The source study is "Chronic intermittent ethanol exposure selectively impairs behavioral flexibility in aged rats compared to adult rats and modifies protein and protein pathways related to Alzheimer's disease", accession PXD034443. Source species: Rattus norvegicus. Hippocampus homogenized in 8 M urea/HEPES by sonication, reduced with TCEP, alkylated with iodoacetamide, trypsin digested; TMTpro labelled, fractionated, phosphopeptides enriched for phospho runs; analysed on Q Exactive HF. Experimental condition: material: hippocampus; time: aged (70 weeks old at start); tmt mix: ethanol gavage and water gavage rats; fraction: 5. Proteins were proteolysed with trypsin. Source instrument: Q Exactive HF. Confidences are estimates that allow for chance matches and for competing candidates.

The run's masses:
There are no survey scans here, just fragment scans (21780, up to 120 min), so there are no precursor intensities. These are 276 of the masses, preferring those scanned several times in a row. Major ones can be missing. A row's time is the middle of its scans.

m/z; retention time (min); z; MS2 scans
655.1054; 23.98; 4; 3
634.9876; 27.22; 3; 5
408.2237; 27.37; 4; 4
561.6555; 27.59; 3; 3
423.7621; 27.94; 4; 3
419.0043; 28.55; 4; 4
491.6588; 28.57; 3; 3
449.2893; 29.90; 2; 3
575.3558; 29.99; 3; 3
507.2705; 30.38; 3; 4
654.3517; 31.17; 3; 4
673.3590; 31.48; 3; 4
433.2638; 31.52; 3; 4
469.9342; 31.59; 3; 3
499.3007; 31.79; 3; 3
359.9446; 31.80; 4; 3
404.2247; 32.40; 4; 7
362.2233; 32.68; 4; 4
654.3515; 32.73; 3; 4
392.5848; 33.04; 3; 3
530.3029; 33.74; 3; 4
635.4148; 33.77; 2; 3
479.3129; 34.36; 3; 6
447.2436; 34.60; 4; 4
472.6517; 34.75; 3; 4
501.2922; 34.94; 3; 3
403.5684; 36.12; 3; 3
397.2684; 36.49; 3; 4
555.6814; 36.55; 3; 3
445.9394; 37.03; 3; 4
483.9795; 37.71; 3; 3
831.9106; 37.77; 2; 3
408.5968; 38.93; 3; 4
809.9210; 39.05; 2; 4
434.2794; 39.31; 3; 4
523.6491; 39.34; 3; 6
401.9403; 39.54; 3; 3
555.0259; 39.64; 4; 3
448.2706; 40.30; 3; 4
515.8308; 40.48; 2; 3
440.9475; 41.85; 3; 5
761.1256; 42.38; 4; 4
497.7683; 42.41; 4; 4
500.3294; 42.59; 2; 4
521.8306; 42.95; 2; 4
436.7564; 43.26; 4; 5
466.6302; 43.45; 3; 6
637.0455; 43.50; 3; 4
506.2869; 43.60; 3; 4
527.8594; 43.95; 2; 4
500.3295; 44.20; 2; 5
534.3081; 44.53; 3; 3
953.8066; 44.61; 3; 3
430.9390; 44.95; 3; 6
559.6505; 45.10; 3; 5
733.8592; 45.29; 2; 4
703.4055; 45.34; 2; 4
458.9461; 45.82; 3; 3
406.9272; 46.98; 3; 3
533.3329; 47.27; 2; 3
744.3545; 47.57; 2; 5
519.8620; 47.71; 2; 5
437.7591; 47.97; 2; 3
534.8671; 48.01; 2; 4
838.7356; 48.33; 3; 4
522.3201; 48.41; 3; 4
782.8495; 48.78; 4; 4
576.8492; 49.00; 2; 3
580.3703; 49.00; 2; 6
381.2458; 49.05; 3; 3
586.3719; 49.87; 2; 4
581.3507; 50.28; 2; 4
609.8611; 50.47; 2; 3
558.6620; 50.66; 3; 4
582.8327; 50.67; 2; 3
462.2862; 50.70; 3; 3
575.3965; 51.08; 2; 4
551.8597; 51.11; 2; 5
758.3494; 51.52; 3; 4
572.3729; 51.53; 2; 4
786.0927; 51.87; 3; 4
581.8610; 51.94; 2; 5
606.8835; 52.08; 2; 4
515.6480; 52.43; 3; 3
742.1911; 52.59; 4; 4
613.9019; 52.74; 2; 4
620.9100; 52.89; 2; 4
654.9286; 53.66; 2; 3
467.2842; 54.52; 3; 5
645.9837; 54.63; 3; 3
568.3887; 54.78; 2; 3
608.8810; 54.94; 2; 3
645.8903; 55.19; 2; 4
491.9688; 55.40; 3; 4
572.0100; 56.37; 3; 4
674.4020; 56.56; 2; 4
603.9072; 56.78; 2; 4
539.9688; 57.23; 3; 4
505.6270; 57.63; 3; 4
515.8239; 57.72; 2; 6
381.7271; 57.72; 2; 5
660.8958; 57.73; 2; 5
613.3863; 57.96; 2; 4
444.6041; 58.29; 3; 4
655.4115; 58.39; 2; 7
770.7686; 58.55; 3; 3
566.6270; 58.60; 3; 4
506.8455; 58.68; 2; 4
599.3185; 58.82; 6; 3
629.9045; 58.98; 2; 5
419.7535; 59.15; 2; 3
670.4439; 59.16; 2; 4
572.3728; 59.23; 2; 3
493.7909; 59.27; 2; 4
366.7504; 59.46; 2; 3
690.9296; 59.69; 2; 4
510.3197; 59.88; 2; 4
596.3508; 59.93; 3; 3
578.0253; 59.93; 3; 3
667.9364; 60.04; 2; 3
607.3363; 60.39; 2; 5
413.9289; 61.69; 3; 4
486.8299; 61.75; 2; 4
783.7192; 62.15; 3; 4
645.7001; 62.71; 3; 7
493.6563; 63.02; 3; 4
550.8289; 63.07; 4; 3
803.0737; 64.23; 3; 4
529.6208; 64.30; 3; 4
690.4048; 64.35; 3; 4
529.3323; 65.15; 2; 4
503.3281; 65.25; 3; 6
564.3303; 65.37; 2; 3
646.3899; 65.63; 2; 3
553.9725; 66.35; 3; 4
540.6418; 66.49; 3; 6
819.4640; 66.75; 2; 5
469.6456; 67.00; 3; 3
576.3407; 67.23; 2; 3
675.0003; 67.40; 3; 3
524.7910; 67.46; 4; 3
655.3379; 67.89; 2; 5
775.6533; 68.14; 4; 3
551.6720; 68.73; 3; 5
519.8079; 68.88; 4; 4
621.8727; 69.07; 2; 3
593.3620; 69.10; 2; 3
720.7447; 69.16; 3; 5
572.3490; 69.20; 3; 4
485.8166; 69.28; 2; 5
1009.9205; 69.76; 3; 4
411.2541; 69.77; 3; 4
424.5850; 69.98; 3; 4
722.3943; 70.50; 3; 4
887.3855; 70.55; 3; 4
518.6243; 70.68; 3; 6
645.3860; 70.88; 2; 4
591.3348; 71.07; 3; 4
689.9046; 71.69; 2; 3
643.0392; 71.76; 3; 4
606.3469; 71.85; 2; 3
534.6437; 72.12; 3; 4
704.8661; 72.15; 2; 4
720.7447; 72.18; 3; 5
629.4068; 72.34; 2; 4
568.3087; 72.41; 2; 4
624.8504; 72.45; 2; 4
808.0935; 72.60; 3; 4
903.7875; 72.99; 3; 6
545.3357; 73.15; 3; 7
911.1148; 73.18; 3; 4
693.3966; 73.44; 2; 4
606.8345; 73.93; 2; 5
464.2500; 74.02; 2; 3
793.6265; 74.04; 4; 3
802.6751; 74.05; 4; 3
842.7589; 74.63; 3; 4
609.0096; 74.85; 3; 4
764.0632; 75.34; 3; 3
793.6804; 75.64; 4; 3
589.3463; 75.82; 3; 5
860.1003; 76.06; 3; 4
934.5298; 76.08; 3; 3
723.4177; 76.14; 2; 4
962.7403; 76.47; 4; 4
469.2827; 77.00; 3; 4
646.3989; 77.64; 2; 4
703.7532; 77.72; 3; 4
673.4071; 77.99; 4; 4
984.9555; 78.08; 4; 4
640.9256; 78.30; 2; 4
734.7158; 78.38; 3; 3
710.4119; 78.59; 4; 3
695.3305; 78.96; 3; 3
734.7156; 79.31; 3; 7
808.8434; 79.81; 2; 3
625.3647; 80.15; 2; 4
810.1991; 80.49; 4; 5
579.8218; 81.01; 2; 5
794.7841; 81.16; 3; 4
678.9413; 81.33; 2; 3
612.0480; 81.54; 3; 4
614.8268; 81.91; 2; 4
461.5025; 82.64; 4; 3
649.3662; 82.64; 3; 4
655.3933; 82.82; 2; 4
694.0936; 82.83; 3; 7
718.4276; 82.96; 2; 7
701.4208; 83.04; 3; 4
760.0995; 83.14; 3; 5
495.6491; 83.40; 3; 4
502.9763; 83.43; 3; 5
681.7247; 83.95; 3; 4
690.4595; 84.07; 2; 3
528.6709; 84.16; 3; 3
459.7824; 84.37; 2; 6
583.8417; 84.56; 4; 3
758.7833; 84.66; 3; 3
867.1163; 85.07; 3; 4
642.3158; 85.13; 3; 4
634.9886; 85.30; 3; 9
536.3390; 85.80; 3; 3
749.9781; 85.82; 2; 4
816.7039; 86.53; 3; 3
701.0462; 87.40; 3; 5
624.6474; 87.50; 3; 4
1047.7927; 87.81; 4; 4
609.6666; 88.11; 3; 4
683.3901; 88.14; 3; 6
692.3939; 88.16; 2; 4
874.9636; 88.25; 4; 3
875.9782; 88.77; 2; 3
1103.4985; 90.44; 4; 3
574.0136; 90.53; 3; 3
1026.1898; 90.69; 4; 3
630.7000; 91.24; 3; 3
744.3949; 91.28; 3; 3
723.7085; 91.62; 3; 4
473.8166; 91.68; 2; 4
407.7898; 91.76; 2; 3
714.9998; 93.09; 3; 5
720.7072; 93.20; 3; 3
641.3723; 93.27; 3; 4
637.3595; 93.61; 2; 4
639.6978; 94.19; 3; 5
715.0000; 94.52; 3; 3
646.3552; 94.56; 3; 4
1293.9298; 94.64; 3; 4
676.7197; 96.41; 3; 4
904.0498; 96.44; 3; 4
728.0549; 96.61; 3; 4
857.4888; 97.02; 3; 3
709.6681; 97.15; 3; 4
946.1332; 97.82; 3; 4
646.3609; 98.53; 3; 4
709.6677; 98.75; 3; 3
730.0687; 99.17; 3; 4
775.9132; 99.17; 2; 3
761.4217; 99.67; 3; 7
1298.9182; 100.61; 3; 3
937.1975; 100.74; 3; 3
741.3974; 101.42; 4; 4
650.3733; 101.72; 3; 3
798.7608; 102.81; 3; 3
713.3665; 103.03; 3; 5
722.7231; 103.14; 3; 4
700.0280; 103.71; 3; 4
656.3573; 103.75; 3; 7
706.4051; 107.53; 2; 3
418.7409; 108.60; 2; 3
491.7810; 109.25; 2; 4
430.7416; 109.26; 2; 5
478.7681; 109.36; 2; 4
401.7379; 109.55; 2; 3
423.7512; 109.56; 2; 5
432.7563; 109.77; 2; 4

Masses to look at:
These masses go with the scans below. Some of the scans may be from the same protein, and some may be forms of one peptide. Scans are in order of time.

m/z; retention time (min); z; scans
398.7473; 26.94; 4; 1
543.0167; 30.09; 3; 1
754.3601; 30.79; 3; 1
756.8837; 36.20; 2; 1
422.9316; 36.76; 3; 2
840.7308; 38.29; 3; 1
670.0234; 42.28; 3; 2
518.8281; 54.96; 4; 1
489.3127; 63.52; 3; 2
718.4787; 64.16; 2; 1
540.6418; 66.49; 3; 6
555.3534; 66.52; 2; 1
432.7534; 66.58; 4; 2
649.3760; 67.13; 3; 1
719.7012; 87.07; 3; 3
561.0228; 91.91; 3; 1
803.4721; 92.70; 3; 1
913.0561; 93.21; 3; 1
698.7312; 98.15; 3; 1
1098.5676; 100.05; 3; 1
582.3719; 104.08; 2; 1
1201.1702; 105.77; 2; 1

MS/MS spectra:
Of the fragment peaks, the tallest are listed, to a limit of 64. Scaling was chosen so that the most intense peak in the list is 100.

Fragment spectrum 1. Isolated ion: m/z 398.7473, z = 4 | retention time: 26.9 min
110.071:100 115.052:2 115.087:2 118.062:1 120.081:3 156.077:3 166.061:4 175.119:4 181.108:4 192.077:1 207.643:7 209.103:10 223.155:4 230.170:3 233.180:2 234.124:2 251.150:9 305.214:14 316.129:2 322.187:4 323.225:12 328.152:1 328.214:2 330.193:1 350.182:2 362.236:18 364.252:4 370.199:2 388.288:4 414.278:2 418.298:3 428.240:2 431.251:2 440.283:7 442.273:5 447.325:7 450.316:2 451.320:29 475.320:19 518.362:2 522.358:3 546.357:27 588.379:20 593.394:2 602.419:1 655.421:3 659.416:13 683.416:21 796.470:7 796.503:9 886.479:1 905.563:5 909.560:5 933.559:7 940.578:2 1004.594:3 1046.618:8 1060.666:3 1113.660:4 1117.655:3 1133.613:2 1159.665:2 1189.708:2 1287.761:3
Ranked matches:
#1 (tmtpro)-GLAHLHAHK(tmtpro)	firm, 99%
Interpreted peaks: {"110.071": "imm H", "451.320": "y1", "546.357": "b3", "683.416": "b4", "588.379": "y2", "475.320": "b2", "362.236": "b1", "305.214": "intact tag", "659.416": "y3", "209.103": "internal-AH", "251.150": "internal-HL", "796.503": "b5", "1046.618": "y6", "933.559": "b6", "796.470": "y4", "447.325": "a2", "909.560": "y5", "905.563": "a6", "223.155": "internal-HL-CO", "322.187": "internal-LAH", "181.108": "internal-AH-CO", "1004.594": "b7", "655.421": "a4", "1117.655": "y7", "518.362": "a3"}

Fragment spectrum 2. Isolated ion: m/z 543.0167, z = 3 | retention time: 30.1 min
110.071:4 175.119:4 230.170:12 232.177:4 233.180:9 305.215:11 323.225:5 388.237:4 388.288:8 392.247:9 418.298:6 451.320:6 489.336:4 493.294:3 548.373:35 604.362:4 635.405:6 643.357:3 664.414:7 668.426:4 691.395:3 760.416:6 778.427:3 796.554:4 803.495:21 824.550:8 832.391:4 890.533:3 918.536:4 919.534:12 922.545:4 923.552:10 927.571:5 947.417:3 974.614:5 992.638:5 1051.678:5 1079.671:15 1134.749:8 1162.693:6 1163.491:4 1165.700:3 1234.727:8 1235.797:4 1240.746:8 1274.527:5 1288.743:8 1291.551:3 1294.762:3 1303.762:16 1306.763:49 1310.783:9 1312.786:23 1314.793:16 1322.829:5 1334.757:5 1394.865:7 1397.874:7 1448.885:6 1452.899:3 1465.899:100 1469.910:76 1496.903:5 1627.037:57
Ranked matches:
#1 (tmtpro)-SK(tmtpro)PASPK(tmtpro)	firm, 98%
Interpreted peaks: {"1627.037": "precursor", "548.373": "y2", "803.495": "y5", "1079.671": "b5", "305.215": "intact tag", "392.247": "b1", "824.550": "b2", "635.405": "y3", "451.320": "y1", "1051.678": "a5", "992.638": "b4", "796.554": "a2", "1235.797": "y6"}

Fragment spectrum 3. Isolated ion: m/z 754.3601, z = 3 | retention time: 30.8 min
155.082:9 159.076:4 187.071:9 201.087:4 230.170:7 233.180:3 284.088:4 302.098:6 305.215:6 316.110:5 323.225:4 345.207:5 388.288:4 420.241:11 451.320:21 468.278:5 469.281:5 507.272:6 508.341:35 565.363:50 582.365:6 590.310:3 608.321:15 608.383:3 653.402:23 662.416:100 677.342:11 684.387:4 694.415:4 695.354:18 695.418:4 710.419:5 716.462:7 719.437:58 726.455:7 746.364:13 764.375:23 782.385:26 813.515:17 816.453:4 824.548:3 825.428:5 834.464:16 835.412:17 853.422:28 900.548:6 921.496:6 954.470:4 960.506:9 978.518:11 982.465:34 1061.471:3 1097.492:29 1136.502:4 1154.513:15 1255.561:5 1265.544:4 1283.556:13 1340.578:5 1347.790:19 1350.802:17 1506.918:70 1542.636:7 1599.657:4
Ranked matches:
#1 (tmtpro)-DSTSSAEDGEGSDGPGGK(tmtpro)	firm, 99%
Interpreted peaks: {"662.416": "y4", "719.437": "y5", "565.363": "y3", "508.341": "y2", "982.465": "b7", "1097.492": "b8", "853.422": "b6", "782.385": "b5", "764.375": "b5-H2O", "451.320": "y1", "695.354": "b4", "835.412": "b6-H2O", "834.464": "y6", "608.321": "b3", "1154.513": "b9", "1283.556": "b10", "978.518": "y8", "677.342": "b4-H2O", "420.241": "b1", "155.082": "internal-GP", "187.071": "internal-GE", "960.506": "y8-H2O", "1542.636": "b13", "921.496": "y7", "305.215": "intact tag", "302.098": "internal-EDG", "507.272": "b2", "825.428": "a6", "1340.578": "b11", "1255.561": "a10", "816.453": "y6-H2O", "1599.657": "b14", "284.088": "internal-EDG-H2O", "201.087": "internal-AE", "954.470": "a7", "159.076": "internal-SA", "1265.544": "b10-H2O", "1136.502": "b9-H2O", "590.310": "b3-H2O"}

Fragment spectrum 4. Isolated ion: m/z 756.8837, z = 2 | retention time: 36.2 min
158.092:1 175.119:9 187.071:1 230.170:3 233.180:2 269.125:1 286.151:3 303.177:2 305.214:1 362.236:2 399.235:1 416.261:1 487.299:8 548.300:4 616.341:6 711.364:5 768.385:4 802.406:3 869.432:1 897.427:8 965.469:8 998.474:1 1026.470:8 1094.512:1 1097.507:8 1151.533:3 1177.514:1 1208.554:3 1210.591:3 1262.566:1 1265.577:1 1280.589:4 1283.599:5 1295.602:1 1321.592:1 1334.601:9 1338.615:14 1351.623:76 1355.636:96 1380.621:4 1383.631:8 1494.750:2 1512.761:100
Ranked matches:
#1 (tmtpro)-GGEYGEEALQR	firm, 99%
Interpreted peaks: {"1512.761": "precursor", "175.119": "y1", "965.469": "y8", "487.299": "y4", "1026.470": "b7", "1097.507": "b8", "897.427": "b6", "616.341": "y5", "711.364": "b4", "768.385": "b5", "548.300": "b3", "1210.591": "b9", "1151.533": "y10", "802.406": "y7", "286.151": "y2-NH3", "362.236": "b1", "303.177": "y2", "869.432": "a6", "305.214": "intact tag", "158.092": "y1-NH3", "399.235": "y3-NH3", "998.474": "a7", "1094.512": "y9", "416.261": "y3"}

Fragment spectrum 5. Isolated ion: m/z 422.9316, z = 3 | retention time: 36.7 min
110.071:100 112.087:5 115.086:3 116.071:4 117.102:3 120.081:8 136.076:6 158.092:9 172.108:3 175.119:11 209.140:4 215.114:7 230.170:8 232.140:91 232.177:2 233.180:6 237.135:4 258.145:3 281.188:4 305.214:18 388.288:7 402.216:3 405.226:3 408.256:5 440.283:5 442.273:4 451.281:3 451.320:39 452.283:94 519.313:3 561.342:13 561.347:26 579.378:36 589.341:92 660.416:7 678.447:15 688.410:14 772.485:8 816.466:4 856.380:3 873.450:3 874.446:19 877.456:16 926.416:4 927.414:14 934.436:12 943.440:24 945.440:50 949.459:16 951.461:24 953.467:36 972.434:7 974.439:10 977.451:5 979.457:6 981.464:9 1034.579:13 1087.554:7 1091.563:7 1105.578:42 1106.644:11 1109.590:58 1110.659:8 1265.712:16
Ranked matches: unidentified

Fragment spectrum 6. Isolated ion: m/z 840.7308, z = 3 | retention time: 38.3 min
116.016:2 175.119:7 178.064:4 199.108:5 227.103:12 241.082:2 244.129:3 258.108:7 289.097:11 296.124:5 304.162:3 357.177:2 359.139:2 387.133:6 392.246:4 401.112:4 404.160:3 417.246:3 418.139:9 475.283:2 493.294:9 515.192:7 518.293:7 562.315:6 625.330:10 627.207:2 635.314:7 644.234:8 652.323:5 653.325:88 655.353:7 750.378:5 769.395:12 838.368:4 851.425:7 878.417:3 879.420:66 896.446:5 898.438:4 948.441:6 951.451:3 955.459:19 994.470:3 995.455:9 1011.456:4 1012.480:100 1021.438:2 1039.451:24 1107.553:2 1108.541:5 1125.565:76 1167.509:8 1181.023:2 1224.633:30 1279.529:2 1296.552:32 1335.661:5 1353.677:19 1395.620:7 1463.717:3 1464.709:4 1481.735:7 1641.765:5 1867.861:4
Ranked matches:
#1 (tmtpro)-STC(cam)PEC(cam)QEVIGGENHTLER	firm, 99%
Interpreted peaks: {"1012.480": "y9", "653.325": "b3", "1125.565": "y10", "879.420": "b5", "1296.552": "b8", "1224.633": "y11", "1039.451": "b6", "955.459": "y8", "1353.677": "y12", "227.103": "internal-PE", "769.395": "y6", "289.097": "internal-C(cam)Q", "625.330": "a3", "493.294": "b2", "995.455": "y9-NH3", "418.139": "internal-EC(cam)Q", "1167.509": "b7", "644.234": "internal-PEC(cam)QE", "175.119": "y1", "518.293": "y4", "258.108": "internal-QE", "515.192": "internal-PEC(cam)Q", "851.425": "a5", "1481.735": "y13", "655.353": "y5", "635.314": "b3-H2O", "1395.620": "b9", "387.133": "internal-C(cam)PE", "199.108": "internal-PE-CO", "1641.765": "y14", "1335.661": "y12-H2O", "1108.541": "y10-NH3", "750.378": "b4", "1464.709": "y13-NH3", "1011.456": "a6", "392.246": "b1", "898.438": "y7", "1867.861": "y16", "417.246": "y3", "1463.717": "y13-H2O", "304.162": "y2", "994.470": "y9-H2O", "1021.438": "b6-H2O", "1279.529": "b8-NH3", "359.139": "internal-TC(cam)P", "1107.553": "y10-H2O", "475.283": "b2-H2O", "357.177": "internal-QEV"}

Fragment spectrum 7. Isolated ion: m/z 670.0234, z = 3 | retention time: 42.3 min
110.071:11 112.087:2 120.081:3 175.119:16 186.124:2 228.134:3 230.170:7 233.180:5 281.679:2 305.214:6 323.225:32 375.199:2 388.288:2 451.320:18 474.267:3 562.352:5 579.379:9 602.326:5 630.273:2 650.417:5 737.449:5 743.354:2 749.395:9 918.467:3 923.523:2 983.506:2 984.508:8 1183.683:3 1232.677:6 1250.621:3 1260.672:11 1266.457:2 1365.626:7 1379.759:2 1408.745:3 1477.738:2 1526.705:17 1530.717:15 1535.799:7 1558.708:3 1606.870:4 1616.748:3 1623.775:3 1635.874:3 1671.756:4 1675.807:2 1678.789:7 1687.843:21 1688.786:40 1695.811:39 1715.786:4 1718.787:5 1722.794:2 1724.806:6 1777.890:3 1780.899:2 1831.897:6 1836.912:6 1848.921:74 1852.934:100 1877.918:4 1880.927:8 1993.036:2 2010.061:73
Ranked matches: unidentified

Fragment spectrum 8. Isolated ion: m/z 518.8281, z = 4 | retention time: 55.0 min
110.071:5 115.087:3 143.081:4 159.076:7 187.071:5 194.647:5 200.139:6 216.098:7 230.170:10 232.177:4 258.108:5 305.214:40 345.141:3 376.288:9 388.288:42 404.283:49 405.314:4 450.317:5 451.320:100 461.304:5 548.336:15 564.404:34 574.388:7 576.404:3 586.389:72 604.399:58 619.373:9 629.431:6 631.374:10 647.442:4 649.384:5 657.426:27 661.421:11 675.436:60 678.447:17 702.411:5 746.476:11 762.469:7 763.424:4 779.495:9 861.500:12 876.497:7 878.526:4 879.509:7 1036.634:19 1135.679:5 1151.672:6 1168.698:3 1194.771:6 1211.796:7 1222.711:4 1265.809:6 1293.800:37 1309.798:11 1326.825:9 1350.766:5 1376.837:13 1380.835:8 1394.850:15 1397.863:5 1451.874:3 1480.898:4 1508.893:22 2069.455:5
Ranked matches:
#1 (tmtpro)-VLSAADK(tmtpro)TNIK(tmtpro)	firm, 99%
Interpreted peaks: {"451.320": "y1", "586.389": "b3-H2O", "675.436": "b4", "604.399": "b3", "404.283": "b1", "305.214": "intact tag", "1293.800": "b7", "564.404": "y2", "657.426": "b4-H2O", "1508.893": "b9", "678.447": "y3", "548.336": "internal-DK(tmtpro)", "1394.850": "b8", "1376.837": "b8-H2O", "861.500": "b6", "746.476": "b5", "661.421": "y3-NH3", "1309.798": "y6-NH3", "631.374": "internal-DK(tmtpro)T-H2O", "779.495": "y4", "376.288": "a1", "1326.825": "y6", "619.373": "internal-ADK(tmtpro)", "1380.835": "y7-NH3", "762.469": "y4-NH3", "1211.796": "y5", "159.076": "internal-SA", "216.098": "internal-TN", "1194.771": "y5-NH3", "1265.809": "a7", "187.071": "internal-AD", "649.384": "internal-DK(tmtpro)T", "258.108": "internal-AAD", "1397.863": "y7", "143.081": "internal-AA", "763.424": "internal-DK(tmtpro)TN", "1480.898": "a9", "647.442": "a4", "1451.874": "y8-NH3", "576.404": "a3", "345.141": "internal-SAAD", "115.087": "internal-AA-CO"}

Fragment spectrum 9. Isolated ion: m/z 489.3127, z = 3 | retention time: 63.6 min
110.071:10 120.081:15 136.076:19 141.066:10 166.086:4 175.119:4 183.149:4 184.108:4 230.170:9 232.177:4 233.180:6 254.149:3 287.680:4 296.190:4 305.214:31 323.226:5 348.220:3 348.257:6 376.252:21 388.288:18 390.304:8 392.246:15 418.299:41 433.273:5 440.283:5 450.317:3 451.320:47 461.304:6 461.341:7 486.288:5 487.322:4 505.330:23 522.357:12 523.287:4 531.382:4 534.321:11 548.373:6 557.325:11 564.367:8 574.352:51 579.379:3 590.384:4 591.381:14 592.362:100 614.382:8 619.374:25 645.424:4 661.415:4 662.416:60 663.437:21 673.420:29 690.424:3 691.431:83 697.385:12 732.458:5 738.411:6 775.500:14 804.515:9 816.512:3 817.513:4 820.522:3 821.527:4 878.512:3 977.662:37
Ranked matches:
#1 (tmtpro)-SLSVIAS(-h2o)AK(tmtpro)	good, 90%
Interpreted peaks: {"592.362": "b3", "691.431": "b4", "662.416": "y4", "574.352": "b3-H2O", "451.320": "y1", "305.214": "intact tag", "673.420": "b4-H2O", "505.330": "b2", "663.437": "a4", "392.246": "b1", "591.381": "y3", "775.500": "y5", "522.357": "y2", "141.066": "internal-AS(-h2o)", "804.515": "b5", "564.367": "a3", "287.680": "y3-NH3 2+", "296.190": "y3 2+", "487.322": "b2-H2O", "254.149": "internal-IAS(-h2o)"}

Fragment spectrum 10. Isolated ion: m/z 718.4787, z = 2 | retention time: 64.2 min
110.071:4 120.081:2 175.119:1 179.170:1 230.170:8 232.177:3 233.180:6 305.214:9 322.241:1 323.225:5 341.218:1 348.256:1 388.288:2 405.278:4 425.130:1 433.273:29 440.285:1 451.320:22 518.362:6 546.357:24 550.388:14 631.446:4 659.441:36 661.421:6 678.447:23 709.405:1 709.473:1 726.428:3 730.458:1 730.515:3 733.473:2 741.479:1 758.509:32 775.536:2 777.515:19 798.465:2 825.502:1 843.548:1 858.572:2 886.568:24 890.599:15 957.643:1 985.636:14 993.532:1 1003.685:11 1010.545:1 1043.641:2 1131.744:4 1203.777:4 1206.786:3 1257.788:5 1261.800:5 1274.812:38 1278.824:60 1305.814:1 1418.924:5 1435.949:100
Ranked matches:
#1 (tmtpro)-QILVQVK(tmtpro)	tentative, 50%
#2 (tmtpro)-QLLVQVK(tmtpro)	tentative, 50%
Leucine and isoleucine cannot be told apart here.
Interpreted peaks, taking the likeliest candidate: {"1435.949": "precursor", "659.441": "b3", "758.509": "b4", "433.273": "b1", "886.568": "b5", "546.357": "b2", "678.447": "y3", "451.320": "y1", "777.515": "y4", "890.599": "y5", "550.388": "y2", "985.636": "b6", "1003.685": "y6", "305.214": "intact tag", "661.421": "y3-NH3", "518.362": "a2", "405.278": "a1", "631.446": "a3", "730.515": "a4", "858.572": "a5", "957.643": "a6", "341.218": "internal-LVQ", "741.479": "b4-NH3", "709.473": "precursor-H2O 2+", "440.285": "internal-LVQV"}

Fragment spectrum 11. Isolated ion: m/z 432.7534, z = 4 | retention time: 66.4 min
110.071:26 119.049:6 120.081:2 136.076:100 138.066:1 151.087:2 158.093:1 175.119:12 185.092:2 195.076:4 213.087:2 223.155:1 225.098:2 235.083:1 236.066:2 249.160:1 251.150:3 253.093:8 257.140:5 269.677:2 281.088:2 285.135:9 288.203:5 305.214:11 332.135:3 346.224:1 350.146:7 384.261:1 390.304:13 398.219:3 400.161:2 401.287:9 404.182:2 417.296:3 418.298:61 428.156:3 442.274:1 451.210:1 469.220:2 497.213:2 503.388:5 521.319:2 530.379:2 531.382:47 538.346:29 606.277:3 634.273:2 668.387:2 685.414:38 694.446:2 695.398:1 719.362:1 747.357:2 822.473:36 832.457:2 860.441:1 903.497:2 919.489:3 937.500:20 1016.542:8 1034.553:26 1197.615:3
Ranked matches:
#1 (tmtpro)-LLYPDHFHLLR	firm, 99%
Interpreted peaks: {"136.076": "imm Y", "418.298": "b1", "531.382": "b2", "685.414": "y5", "822.473": "y6", "538.346": "y4", "110.071": "imm H", "1034.553": "y8", "937.500": "y7", "390.304": "a1", "175.119": "y1", "305.214": "intact tag", "401.287": "y3", "285.135": "internal-HF", "1016.542": "y8-H2O", "253.093": "internal-DH", "350.146": "internal-PDH", "288.203": "y2", "503.388": "a2", "257.140": "internal-HF-CO", "919.489": "y7-H2O", "251.150": "internal-HL", "398.219": "internal-FHL", "1197.615": "y9", "185.092": "internal-PD-CO", "521.319": "y4-NH3", "747.357": "internal-PDHFHL", "400.161": "internal-DHF", "213.087": "internal-PD", "634.273": "internal-PDHFH", "225.098": "internal-DH-CO", "120.081": "imm F", "497.213": "internal-PDHF", "668.387": "y5-NH3", "694.446": "b3", "269.677": "y4 2+", "223.155": "internal-HL-CO", "158.093": "y1-NH3", "384.261": "y3-NH3"}

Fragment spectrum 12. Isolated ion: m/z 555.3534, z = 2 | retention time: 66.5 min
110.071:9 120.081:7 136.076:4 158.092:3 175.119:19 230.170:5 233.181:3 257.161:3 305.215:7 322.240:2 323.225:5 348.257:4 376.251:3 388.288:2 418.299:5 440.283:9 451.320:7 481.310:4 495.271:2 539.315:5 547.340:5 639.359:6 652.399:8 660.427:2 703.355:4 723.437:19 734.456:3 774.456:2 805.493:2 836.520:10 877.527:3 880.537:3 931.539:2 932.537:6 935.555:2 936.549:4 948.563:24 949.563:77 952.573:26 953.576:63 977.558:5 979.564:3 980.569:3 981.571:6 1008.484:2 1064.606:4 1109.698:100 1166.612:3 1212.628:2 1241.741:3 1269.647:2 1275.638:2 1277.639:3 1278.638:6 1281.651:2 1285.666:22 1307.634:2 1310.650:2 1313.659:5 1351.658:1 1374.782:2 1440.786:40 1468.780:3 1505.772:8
Ranked matches:
#1 (tmtpro)-AYLALVR	good, 90%
Interpreted peaks: {"1109.698": "precursor", "723.437": "b4", "175.119": "y1", "836.520": "b5", "652.399": "b3", "305.215": "intact tag", "539.315": "b2", "136.076": "imm Y", "348.257": "a1", "376.251": "b1", "734.456": "y6", "158.092": "y1-NH3", "257.161": "y2-NH3"}

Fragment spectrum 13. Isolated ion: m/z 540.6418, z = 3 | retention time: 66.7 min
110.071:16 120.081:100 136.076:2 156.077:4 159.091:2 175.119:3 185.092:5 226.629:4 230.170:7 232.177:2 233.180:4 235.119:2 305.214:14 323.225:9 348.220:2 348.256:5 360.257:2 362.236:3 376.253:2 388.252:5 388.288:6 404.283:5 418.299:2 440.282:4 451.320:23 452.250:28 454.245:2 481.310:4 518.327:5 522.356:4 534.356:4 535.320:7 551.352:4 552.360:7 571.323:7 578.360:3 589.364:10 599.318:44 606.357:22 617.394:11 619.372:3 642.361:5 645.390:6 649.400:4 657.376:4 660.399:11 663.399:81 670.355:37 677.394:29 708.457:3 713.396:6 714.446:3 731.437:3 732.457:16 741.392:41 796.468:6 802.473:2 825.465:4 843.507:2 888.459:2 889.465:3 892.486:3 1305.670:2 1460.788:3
Ranked matches:
#1 (tmtpro)-M(ox)FAAFPT(-h2o)TK(tmtpro)	fair, 80%
#2 (tmtpro)-M(ox)FAAFPTT(-h2o)K(tmtpro)	speculative, 10%
Same sequence; the site is what is uncertain.
Interpreted peaks, taking the likeliest candidate: {"120.081": "imm F", "599.318": "b2", "741.392": "b4", "670.355": "b3", "677.394": "b4-CH4SO", "452.250": "b1", "451.320": "y1", "606.357": "b3-CH4SO", "732.457": "y4", "305.214": "intact tag", "617.394": "y3-H2O", "571.323": "a2", "535.320": "b2-CH4SO", "713.396": "a4", "185.092": "internal-T(-h2o)T", "642.361": "a3", "534.356": "y2-H2O", "714.446": "y4-H2O", "888.459": "b5"}

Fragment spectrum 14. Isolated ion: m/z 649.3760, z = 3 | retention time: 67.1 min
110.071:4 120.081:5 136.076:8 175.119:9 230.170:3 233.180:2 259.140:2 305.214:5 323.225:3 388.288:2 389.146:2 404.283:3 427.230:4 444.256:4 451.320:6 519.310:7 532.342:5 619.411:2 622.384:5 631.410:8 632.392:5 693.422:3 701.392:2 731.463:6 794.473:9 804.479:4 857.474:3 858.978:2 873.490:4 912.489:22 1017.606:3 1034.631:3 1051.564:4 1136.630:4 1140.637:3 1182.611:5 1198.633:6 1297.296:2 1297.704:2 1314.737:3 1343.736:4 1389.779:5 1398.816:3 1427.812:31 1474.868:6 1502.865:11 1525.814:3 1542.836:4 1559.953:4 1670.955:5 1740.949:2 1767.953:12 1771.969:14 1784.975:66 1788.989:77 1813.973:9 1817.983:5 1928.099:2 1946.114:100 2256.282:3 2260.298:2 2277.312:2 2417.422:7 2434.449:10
Ranked matches:
#1 (tmtpro)-VDLVFRPNSGLPATR	firm, 99%
Interpreted peaks: {"1946.114": "precursor", "1427.812": "y13", "912.489": "y9", "1502.865": "b11", "175.119": "y1", "519.310": "b2", "1474.868": "a11", "1198.633": "y11-NH3", "731.463": "b4", "632.392": "b3", "120.081": "imm F", "1389.779": "b10", "1670.955": "b13", "305.214": "intact tag", "427.230": "y4-NH3", "1542.836": "y14", "1051.564": "y10-NH3", "444.256": "y4", "404.283": "b1", "1314.737": "y12", "1525.814": "y14-NH3", "1034.631": "b6", "1017.606": "b6-NH3", "1297.704": "y12-NH3", "259.140": "y2-NH3", "701.392": "y7"}

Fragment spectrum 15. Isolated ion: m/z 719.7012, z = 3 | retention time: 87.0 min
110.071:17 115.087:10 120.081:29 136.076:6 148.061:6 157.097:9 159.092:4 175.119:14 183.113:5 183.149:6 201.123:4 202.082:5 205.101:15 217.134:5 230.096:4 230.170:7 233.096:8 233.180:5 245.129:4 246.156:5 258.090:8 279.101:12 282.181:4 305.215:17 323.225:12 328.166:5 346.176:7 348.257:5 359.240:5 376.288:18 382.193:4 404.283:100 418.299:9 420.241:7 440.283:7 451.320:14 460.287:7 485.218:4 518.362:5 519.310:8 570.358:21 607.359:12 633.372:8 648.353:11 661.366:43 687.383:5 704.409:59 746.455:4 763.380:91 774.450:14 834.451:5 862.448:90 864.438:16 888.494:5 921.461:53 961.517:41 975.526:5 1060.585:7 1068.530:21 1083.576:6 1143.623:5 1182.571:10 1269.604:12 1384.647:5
Ranked matches:
#1 (tmtpro)-VPC(cam)LNSNFGC(cam)PFTLAR	firm, 99%
Interpreted peaks: {"404.283": "b1", "704.409": "y6", "921.461": "y8", "661.366": "b3", "120.081": "imm F", "1068.530": "y9", "376.288": "a1", "305.215": "intact tag", "864.438": "y7", "774.450": "b4", "175.119": "y1", "1269.604": "y11", "607.359": "y5", "1182.571": "y10", "258.090": "internal-PC(cam)", "633.372": "a3", "460.287": "y4", "346.176": "internal-PFT", "202.082": "internal-NS", "328.166": "internal-PFT-H2O", "975.526": "b6", "888.494": "b5", "687.383": "y6-NH3", "217.134": "internal-PF-CO", "246.156": "y2", "359.240": "y3", "746.455": "a4", "245.129": "internal-PF", "485.218": "internal-PC(cam)LN", "230.096": "internal-PC(cam)-CO"}

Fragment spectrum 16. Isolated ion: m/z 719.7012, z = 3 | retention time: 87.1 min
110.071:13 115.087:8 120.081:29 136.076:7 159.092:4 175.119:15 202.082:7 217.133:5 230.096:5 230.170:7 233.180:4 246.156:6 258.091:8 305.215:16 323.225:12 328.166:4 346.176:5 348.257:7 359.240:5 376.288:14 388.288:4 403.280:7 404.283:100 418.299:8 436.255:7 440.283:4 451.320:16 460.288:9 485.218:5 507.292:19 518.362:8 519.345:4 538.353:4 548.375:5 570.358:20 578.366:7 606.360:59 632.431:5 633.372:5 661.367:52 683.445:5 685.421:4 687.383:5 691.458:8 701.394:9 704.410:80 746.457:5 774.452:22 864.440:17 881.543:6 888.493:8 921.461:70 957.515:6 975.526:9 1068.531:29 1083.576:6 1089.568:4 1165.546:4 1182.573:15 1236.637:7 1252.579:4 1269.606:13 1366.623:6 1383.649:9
The same precursor as scan 15 and at about the same time. Shared peaks include that scan's y3, y4, y6, y7, y8, y9, y10 and y11.
Ranked matches:
#1 (tmtpro)-VPC(cam)LNSNFGC(cam)PFTLAR	firm, 99%
Interpreted peaks: {"404.283": "b1", "704.410": "y6", "921.461": "y8", "661.367": "b3", "1068.531": "y9", "120.081": "imm F", "774.452": "b4", "864.440": "y7", "305.215": "intact tag", "175.119": "y1", "1182.573": "y10", "376.288": "a1", "1269.606": "y11", "975.526": "b6", "1383.649": "y12", "460.288": "y4", "258.091": "internal-PC(cam)", "888.493": "b5", "202.082": "internal-NS", "1236.637": "b8", "246.156": "y2", "957.515": "b6-H2O", "1366.623": "y12-NH3", "485.218": "internal-PC(cam)LN", "346.176": "internal-PFT", "633.372": "a3", "359.240": "y3", "746.457": "a4", "687.383": "y6-NH3", "230.096": "internal-PC(cam)-CO", "1089.568": "b7", "1165.546": "y10-NH3", "1252.579": "y11-NH3", "328.166": "internal-PFT-H2O"}

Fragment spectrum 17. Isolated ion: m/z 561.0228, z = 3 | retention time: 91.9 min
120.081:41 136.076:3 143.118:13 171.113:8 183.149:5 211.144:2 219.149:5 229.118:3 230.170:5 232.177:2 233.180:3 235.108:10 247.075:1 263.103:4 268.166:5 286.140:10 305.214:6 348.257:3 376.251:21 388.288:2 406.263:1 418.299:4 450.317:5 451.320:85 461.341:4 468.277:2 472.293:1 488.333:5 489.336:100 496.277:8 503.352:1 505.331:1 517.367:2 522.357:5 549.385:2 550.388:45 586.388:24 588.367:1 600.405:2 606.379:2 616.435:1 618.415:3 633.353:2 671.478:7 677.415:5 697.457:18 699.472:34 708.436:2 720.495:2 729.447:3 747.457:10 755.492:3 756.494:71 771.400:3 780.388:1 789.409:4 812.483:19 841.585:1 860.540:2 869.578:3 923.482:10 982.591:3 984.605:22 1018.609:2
Ranked matches:
#1 (tmtpro)-ALPIGIDFVK(tmtpro)	firm, 99%
Interpreted peaks: {"489.336": "b2", "451.320": "y1", "756.494": "b5", "550.388": "y2", "120.081": "imm F", "699.472": "b4", "586.388": "b3", "984.605": "b7", "376.251": "b1", "812.483": "y4", "697.457": "y3", "143.118": "internal-IG-CO", "286.140": "internal-GID", "235.108": "internal-DF-CO", "496.277": "internal-PIGID", "171.113": "internal-IG", "671.478": "a4", "305.214": "intact tag", "268.166": "internal-PIG", "183.149": "internal-LP-CO", "263.103": "internal-DF", "461.341": "a2", "982.591": "y6", "869.578": "b6", "348.257": "a1", "229.118": "internal-ID", "211.144": "internal-LP", "841.585": "a6"}

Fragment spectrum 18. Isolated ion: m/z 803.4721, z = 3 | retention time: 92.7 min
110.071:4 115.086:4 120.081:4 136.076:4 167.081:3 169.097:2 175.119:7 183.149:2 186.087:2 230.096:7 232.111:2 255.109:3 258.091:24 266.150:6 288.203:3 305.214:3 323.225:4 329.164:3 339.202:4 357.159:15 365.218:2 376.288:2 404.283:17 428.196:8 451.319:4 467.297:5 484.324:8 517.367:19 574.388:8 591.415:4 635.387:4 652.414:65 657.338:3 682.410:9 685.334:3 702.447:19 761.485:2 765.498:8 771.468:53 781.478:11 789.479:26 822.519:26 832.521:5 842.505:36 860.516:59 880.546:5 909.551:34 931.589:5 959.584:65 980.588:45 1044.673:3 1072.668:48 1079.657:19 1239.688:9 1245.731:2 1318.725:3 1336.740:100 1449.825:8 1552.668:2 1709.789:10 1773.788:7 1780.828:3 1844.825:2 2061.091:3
Ranked matches:
#1 (tmtpro)-VIGQSAVLPC(cam)VASGLPAPVIR	firm, 99%
Interpreted peaks: {"1336.740": "y13", "959.584": "b7", "652.414": "y6", "860.516": "b6", "771.468": "b5-H2O", "1072.668": "b8", "980.588": "y10", "842.505": "b6-H2O", "909.551": "y9", "789.479": "b5", "822.519": "y8", "258.091": "internal-PC(cam)", "702.447": "b4", "1079.657": "y11", "517.367": "b2", "404.283": "b1", "357.159": "internal-PC(cam)V", "1239.688": "y12", "765.498": "y7", "428.196": "internal-PC(cam)VA", "484.324": "y4", "574.388": "b3", "1449.825": "y14", "175.119": "y1", "230.096": "internal-PC(cam)-CO", "266.150": "internal-PAP", "832.521": "a6", "467.297": "y4-NH3", "931.589": "a7", "635.387": "y6-NH3", "339.202": "internal-GLPA", "1318.725": "y13-H2O", "305.214": "intact tag", "1044.673": "a8", "288.203": "y2", "186.087": "internal-GQ", "761.485": "a5", "169.097": "internal-PA", "376.288": "a1", "365.218": "internal-PAPV"}

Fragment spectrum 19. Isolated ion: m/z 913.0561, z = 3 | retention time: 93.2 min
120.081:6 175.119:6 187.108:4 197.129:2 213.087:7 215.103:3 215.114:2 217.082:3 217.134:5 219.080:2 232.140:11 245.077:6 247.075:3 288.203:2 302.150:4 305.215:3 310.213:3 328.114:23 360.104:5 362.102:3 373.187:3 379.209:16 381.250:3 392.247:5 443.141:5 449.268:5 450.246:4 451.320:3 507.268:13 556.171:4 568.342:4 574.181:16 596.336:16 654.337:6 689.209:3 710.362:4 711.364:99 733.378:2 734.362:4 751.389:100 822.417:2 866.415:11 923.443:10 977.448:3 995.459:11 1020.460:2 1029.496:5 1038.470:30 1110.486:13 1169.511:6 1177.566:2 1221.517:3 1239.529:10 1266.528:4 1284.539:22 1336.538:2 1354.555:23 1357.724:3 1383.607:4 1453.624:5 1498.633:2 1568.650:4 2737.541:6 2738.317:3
Ranked matches:
#1 (tmtpro)-SGFDPDDMDVDEDEDPFGAFGR	firm, 99%
Interpreted peaks: {"751.389": "y7", "711.364": "b4", "1038.470": "b7", "1354.555": "y12", "328.114": "internal-DPD", "1284.539": "b9", "574.181": "internal-PDDMD", "379.209": "y3", "596.336": "b3", "1110.486": "y10", "507.268": "y5", "866.415": "y8", "995.459": "y9", "232.140": "y2", "923.443": "b6", "1239.529": "y11", "213.087": "internal-DP", "245.077": "internal-DE", "654.337": "y6", "120.081": "imm F", "175.119": "y1", "1169.511": "b8", "360.104": "internal-DED", "392.247": "b1", "443.141": "internal-DPDD", "449.268": "b2", "1453.624": "y13", "450.246": "y4", "568.342": "a3", "302.150": "internal-PFG", "734.362": "y7-NH3", "1266.528": "b9-H2O", "1568.650": "y14", "1383.607": "b10", "187.108": "internal-DV-CO", "1221.517": "y11-H2O", "247.075": "internal-DM", "373.187": "internal-PFGA", "215.103": "internal-DV", "977.448": "y9-H2O", "217.082": "internal-DE-CO", "305.215": "intact tag", "362.102": "internal-DDM", "1498.633": "b11", "219.080": "internal-DM-CO", "1020.460": "b7-H2O", "1336.538": "y12-H2O", "215.114": "y2-NH3"}

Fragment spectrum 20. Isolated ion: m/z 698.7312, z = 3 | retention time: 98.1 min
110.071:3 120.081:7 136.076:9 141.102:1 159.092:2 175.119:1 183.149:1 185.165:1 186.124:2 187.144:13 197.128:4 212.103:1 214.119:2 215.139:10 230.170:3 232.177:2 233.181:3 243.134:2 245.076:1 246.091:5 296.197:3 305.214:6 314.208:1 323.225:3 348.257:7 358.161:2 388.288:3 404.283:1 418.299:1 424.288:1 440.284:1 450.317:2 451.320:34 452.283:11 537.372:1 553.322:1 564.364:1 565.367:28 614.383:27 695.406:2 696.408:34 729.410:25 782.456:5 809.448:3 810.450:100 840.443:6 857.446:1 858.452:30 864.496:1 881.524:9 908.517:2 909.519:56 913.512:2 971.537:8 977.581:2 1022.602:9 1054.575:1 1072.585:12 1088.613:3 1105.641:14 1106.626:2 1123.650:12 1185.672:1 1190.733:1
Ranked matches:
#1 (tmtpro)-FLMNVITIEDYK(tmtpro)	firm, 99%
Interpreted peaks: {"810.450": "b4", "909.519": "b5", "451.320": "y1", "696.408": "b3", "858.452": "y4", "565.367": "b2", "614.383": "y2", "729.410": "y3", "1105.641": "b7-H2O", "187.144": "internal-IT-CO", "1123.650": "b7", "1072.585": "y6", "452.283": "b1", "215.139": "internal-IT", "1022.602": "b6", "881.524": "a5", "136.076": "imm Y", "971.537": "y5", "120.081": "imm F", "305.214": "intact tag", "840.443": "y4-H2O", "782.456": "a4", "246.091": "internal-MN", "197.128": "internal-IT-H2O", "296.197": "internal-VIT-H2O", "243.134": "internal-IE", "1106.626": "b7-NH3", "186.124": "internal-NV-CO", "358.161": "internal-IED", "214.119": "internal-NV", "424.288": "a1", "314.208": "internal-VIT", "1185.672": "y7", "537.372": "a2", "245.076": "internal-ED", "1054.575": "y6-H2O"}

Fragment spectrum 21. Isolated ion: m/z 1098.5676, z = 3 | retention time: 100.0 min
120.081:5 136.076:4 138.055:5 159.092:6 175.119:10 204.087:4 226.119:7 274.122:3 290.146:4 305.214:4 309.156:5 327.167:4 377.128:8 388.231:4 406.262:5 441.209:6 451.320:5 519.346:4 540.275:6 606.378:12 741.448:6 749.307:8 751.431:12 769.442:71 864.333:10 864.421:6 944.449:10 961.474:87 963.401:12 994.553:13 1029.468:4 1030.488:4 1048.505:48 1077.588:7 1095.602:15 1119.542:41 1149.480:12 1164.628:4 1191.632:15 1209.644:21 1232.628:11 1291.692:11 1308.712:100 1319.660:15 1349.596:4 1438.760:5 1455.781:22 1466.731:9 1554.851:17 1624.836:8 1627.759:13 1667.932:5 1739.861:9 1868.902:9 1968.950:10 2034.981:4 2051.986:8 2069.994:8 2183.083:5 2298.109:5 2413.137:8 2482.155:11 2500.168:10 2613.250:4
Ranked matches:
#1 (tmtpro)-TLSYPQTNVFVIC(cam)FSIASPPSYENVR	firm, 99%
Interpreted peaks: {"1308.712": "b9", "961.474": "y8", "769.442": "b4", "1048.505": "y9", "1119.542": "y10", "1455.781": "b10", "1209.644": "b8", "1554.851": "b11", "1191.632": "b8-H2O", "1095.602": "b7", "1319.660": "y12", "994.553": "b6", "751.431": "b4-H2O", "606.378": "b3", "1291.692": "b9-NH3", "1232.628": "y11", "1968.950": "y17-NH3", "944.449": "y8-NH3", "175.119": "y1", "1466.731": "y13", "1077.588": "b7-H2O", "226.119": "internal-PQ", "864.421": "y7", "441.209": "internal-PQTN", "741.448": "a4", "540.275": "internal-PQTNV", "1438.760": "b10-NH3", "1667.932": "b12", "120.081": "imm F", "309.156": "internal-PQT-H2O", "406.262": "b1", "388.231": "y3", "136.076": "imm Y", "1030.488": "y9-H2O", "327.167": "internal-PQT", "519.346": "b2", "305.214": "intact tag", "274.122": "internal-IC(cam)"}

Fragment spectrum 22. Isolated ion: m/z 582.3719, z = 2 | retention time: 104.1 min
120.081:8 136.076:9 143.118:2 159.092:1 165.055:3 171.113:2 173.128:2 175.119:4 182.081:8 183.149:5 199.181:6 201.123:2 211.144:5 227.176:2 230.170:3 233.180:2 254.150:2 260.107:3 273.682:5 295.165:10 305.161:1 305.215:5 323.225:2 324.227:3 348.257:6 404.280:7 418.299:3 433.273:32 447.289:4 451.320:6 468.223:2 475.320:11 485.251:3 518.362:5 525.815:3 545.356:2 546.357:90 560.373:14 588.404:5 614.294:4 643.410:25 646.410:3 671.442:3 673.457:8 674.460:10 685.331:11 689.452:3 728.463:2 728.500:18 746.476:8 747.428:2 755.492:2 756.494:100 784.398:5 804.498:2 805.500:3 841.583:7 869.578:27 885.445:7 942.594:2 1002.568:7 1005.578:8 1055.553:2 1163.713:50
Ranked matches:
#1 (tmtpro)-QLPLLLY	tentative, 50%
#2 (tmtpro)-QLPILLY	tentative, 50%
Leucine and isoleucine cannot be told apart here.
Interpreted peaks, taking the likeliest candidate: {"756.494": "b4", "546.357": "b2", "433.273": "b1", "869.578": "b5", "643.410": "b3", "728.500": "a4", "295.165": "y2", "136.076": "imm Y", "182.081": "y1", "841.583": "a5", "199.181": "internal-LL-CO", "211.144": "internal-LP", "518.362": "a2", "305.215": "intact tag", "183.149": "internal-LP-CO", "324.227": "internal-LPL", "227.176": "internal-LL"}

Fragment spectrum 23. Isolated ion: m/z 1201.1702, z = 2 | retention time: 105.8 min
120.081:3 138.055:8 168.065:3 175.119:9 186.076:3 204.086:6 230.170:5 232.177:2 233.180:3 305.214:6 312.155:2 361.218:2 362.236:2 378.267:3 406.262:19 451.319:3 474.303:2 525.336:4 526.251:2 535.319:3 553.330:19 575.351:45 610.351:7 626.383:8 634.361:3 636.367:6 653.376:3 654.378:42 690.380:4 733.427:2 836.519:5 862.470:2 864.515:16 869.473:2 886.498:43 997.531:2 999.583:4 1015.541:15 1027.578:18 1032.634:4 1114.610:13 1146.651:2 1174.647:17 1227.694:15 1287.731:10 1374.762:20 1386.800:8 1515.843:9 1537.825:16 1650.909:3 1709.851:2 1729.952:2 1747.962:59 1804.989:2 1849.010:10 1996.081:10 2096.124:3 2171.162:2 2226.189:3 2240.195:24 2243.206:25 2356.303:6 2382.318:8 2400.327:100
Ranked matches:
#1 (tmtpro)-TFTPLYFLVEPVDTLSVR	firm, 99%
Interpreted peaks: {"1747.962": "y15", "575.351": "y5", "886.498": "y8", "654.378": "b3", "1374.762": "y12", "406.262": "b1", "553.330": "b2", "1027.578": "b6", "1174.647": "b7", "864.515": "b5", "1537.825": "y13", "1227.694": "y11", "1015.541": "y9", "1114.610": "y10", "1849.010": "y16", "1287.731": "b8", "1996.081": "y17", "175.119": "y1", "1515.843": "b10", "626.383": "a3", "1386.800": "b9", "305.214": "intact tag", "636.367": "b3-H2O", "836.519": "a5", "690.380": "y6", "999.583": "a6", "525.336": "a2", "1650.909": "y14", "378.267": "a1", "535.319": "b2-H2O", "120.081": "imm F", "634.361": "internal-PLYFL", "869.473": "y8-NH3", "474.303": "y4", "733.427": "b4-H2O", "312.155": "internal-PVD", "1146.651": "a7", "361.218": "y3", "1729.952": "y15-H2O", "997.531": "y9-H2O"}

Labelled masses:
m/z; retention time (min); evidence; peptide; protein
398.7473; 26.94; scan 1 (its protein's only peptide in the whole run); (tmtpro)-GLAHLHAHK(tmtpro); Mink1 (rests on one peptide)
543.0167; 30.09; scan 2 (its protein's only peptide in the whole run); (tmtpro)-SK(tmtpro)PASPK(tmtpro); Mast1 (or a close relative) (rests on one peptide)
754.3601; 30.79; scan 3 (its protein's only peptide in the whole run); (tmtpro)-DSTSSAEDGEGSDGPGGK(tmtpro); Samd14 (rests on one peptide)
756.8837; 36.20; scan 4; (tmtpro)-GGEYGEEALQR; Hba1 (or a close relative)
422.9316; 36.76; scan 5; unlabelled; -
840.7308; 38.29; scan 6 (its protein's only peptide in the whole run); (tmtpro)-STC(cam)PEC(cam)QEVIGGENHTLER; Znfx1 (rests on one peptide)
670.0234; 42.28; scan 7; unlabelled; -
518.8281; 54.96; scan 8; (tmtpro)-VLSAADK(tmtpro)TNIK(tmtpro); a variant or close relative of Hba1
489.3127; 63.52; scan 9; (tmtpro)-SLSVIAS(-h2o)AK(tmtpro); Gpr158
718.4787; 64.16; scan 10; (tmtpro)-QILVQVK(tmtpro) (I or L uncertain); Ppp5c
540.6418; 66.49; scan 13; (tmtpro)-M(ox)FAAFPT(-h2o)TK(tmtpro) (site uncertain); Hba1 (or a close relative)
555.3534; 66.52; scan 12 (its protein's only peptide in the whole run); (tmtpro)-AYLALVR; Iqank1 (rests on one peptide)
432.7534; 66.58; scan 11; (tmtpro)-LLYPDHFHLLR; Ppp5c
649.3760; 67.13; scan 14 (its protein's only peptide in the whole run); (tmtpro)-VDLVFRPNSGLPATR; A2m (rests on one peptide)
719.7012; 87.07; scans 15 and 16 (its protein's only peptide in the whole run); (tmtpro)-VPC(cam)LNSNFGC(cam)PFTLAR; Fbxo30 (rests on one peptide)
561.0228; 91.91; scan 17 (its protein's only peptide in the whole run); (tmtpro)-ALPIGIDFVK(tmtpro); Wdr17 (rests on one peptide)
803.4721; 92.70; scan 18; (tmtpro)-VIGQSAVLPC(cam)VASGLPAPVIR; Neo1
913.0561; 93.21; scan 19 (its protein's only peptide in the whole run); (tmtpro)-SGFDPDDMDVDEDEDPFGAFGR; Dnajb5 (rests on one peptide)
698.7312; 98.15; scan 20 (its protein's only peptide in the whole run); (tmtpro)-FLMNVITIEDYK(tmtpro); Cacul1 (rests on one peptide)
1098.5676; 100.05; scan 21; (tmtpro)-TLSYPQTNVFVIC(cam)FSIASPPSYENVR; a variant or close relative of Rac1
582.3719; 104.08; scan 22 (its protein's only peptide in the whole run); (tmtpro)-QLPLLLY (I or L uncertain); Pars2 (rests on one peptide)
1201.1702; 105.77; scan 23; (tmtpro)-TFTPLYFLVEPVDTLSVR; Neo1

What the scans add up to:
- Scans 4, 8 and 13: 3 peptides of Hemoglobin subunit alpha-1/2 (Hba1, P01946) or of its close relatives.
- Scans 10 and 11: 2 peptides of Serine/threonine-protein phosphatase 5 (Ppp5c, P53042). These scans cover residues 211-217 and 291-301 of its 499 residues.
- Scans 18 and 23: 2 peptides of Neogenin (Neo1, P97603). These scans cover residues 18-35 and 230-250 of its 1377 residues.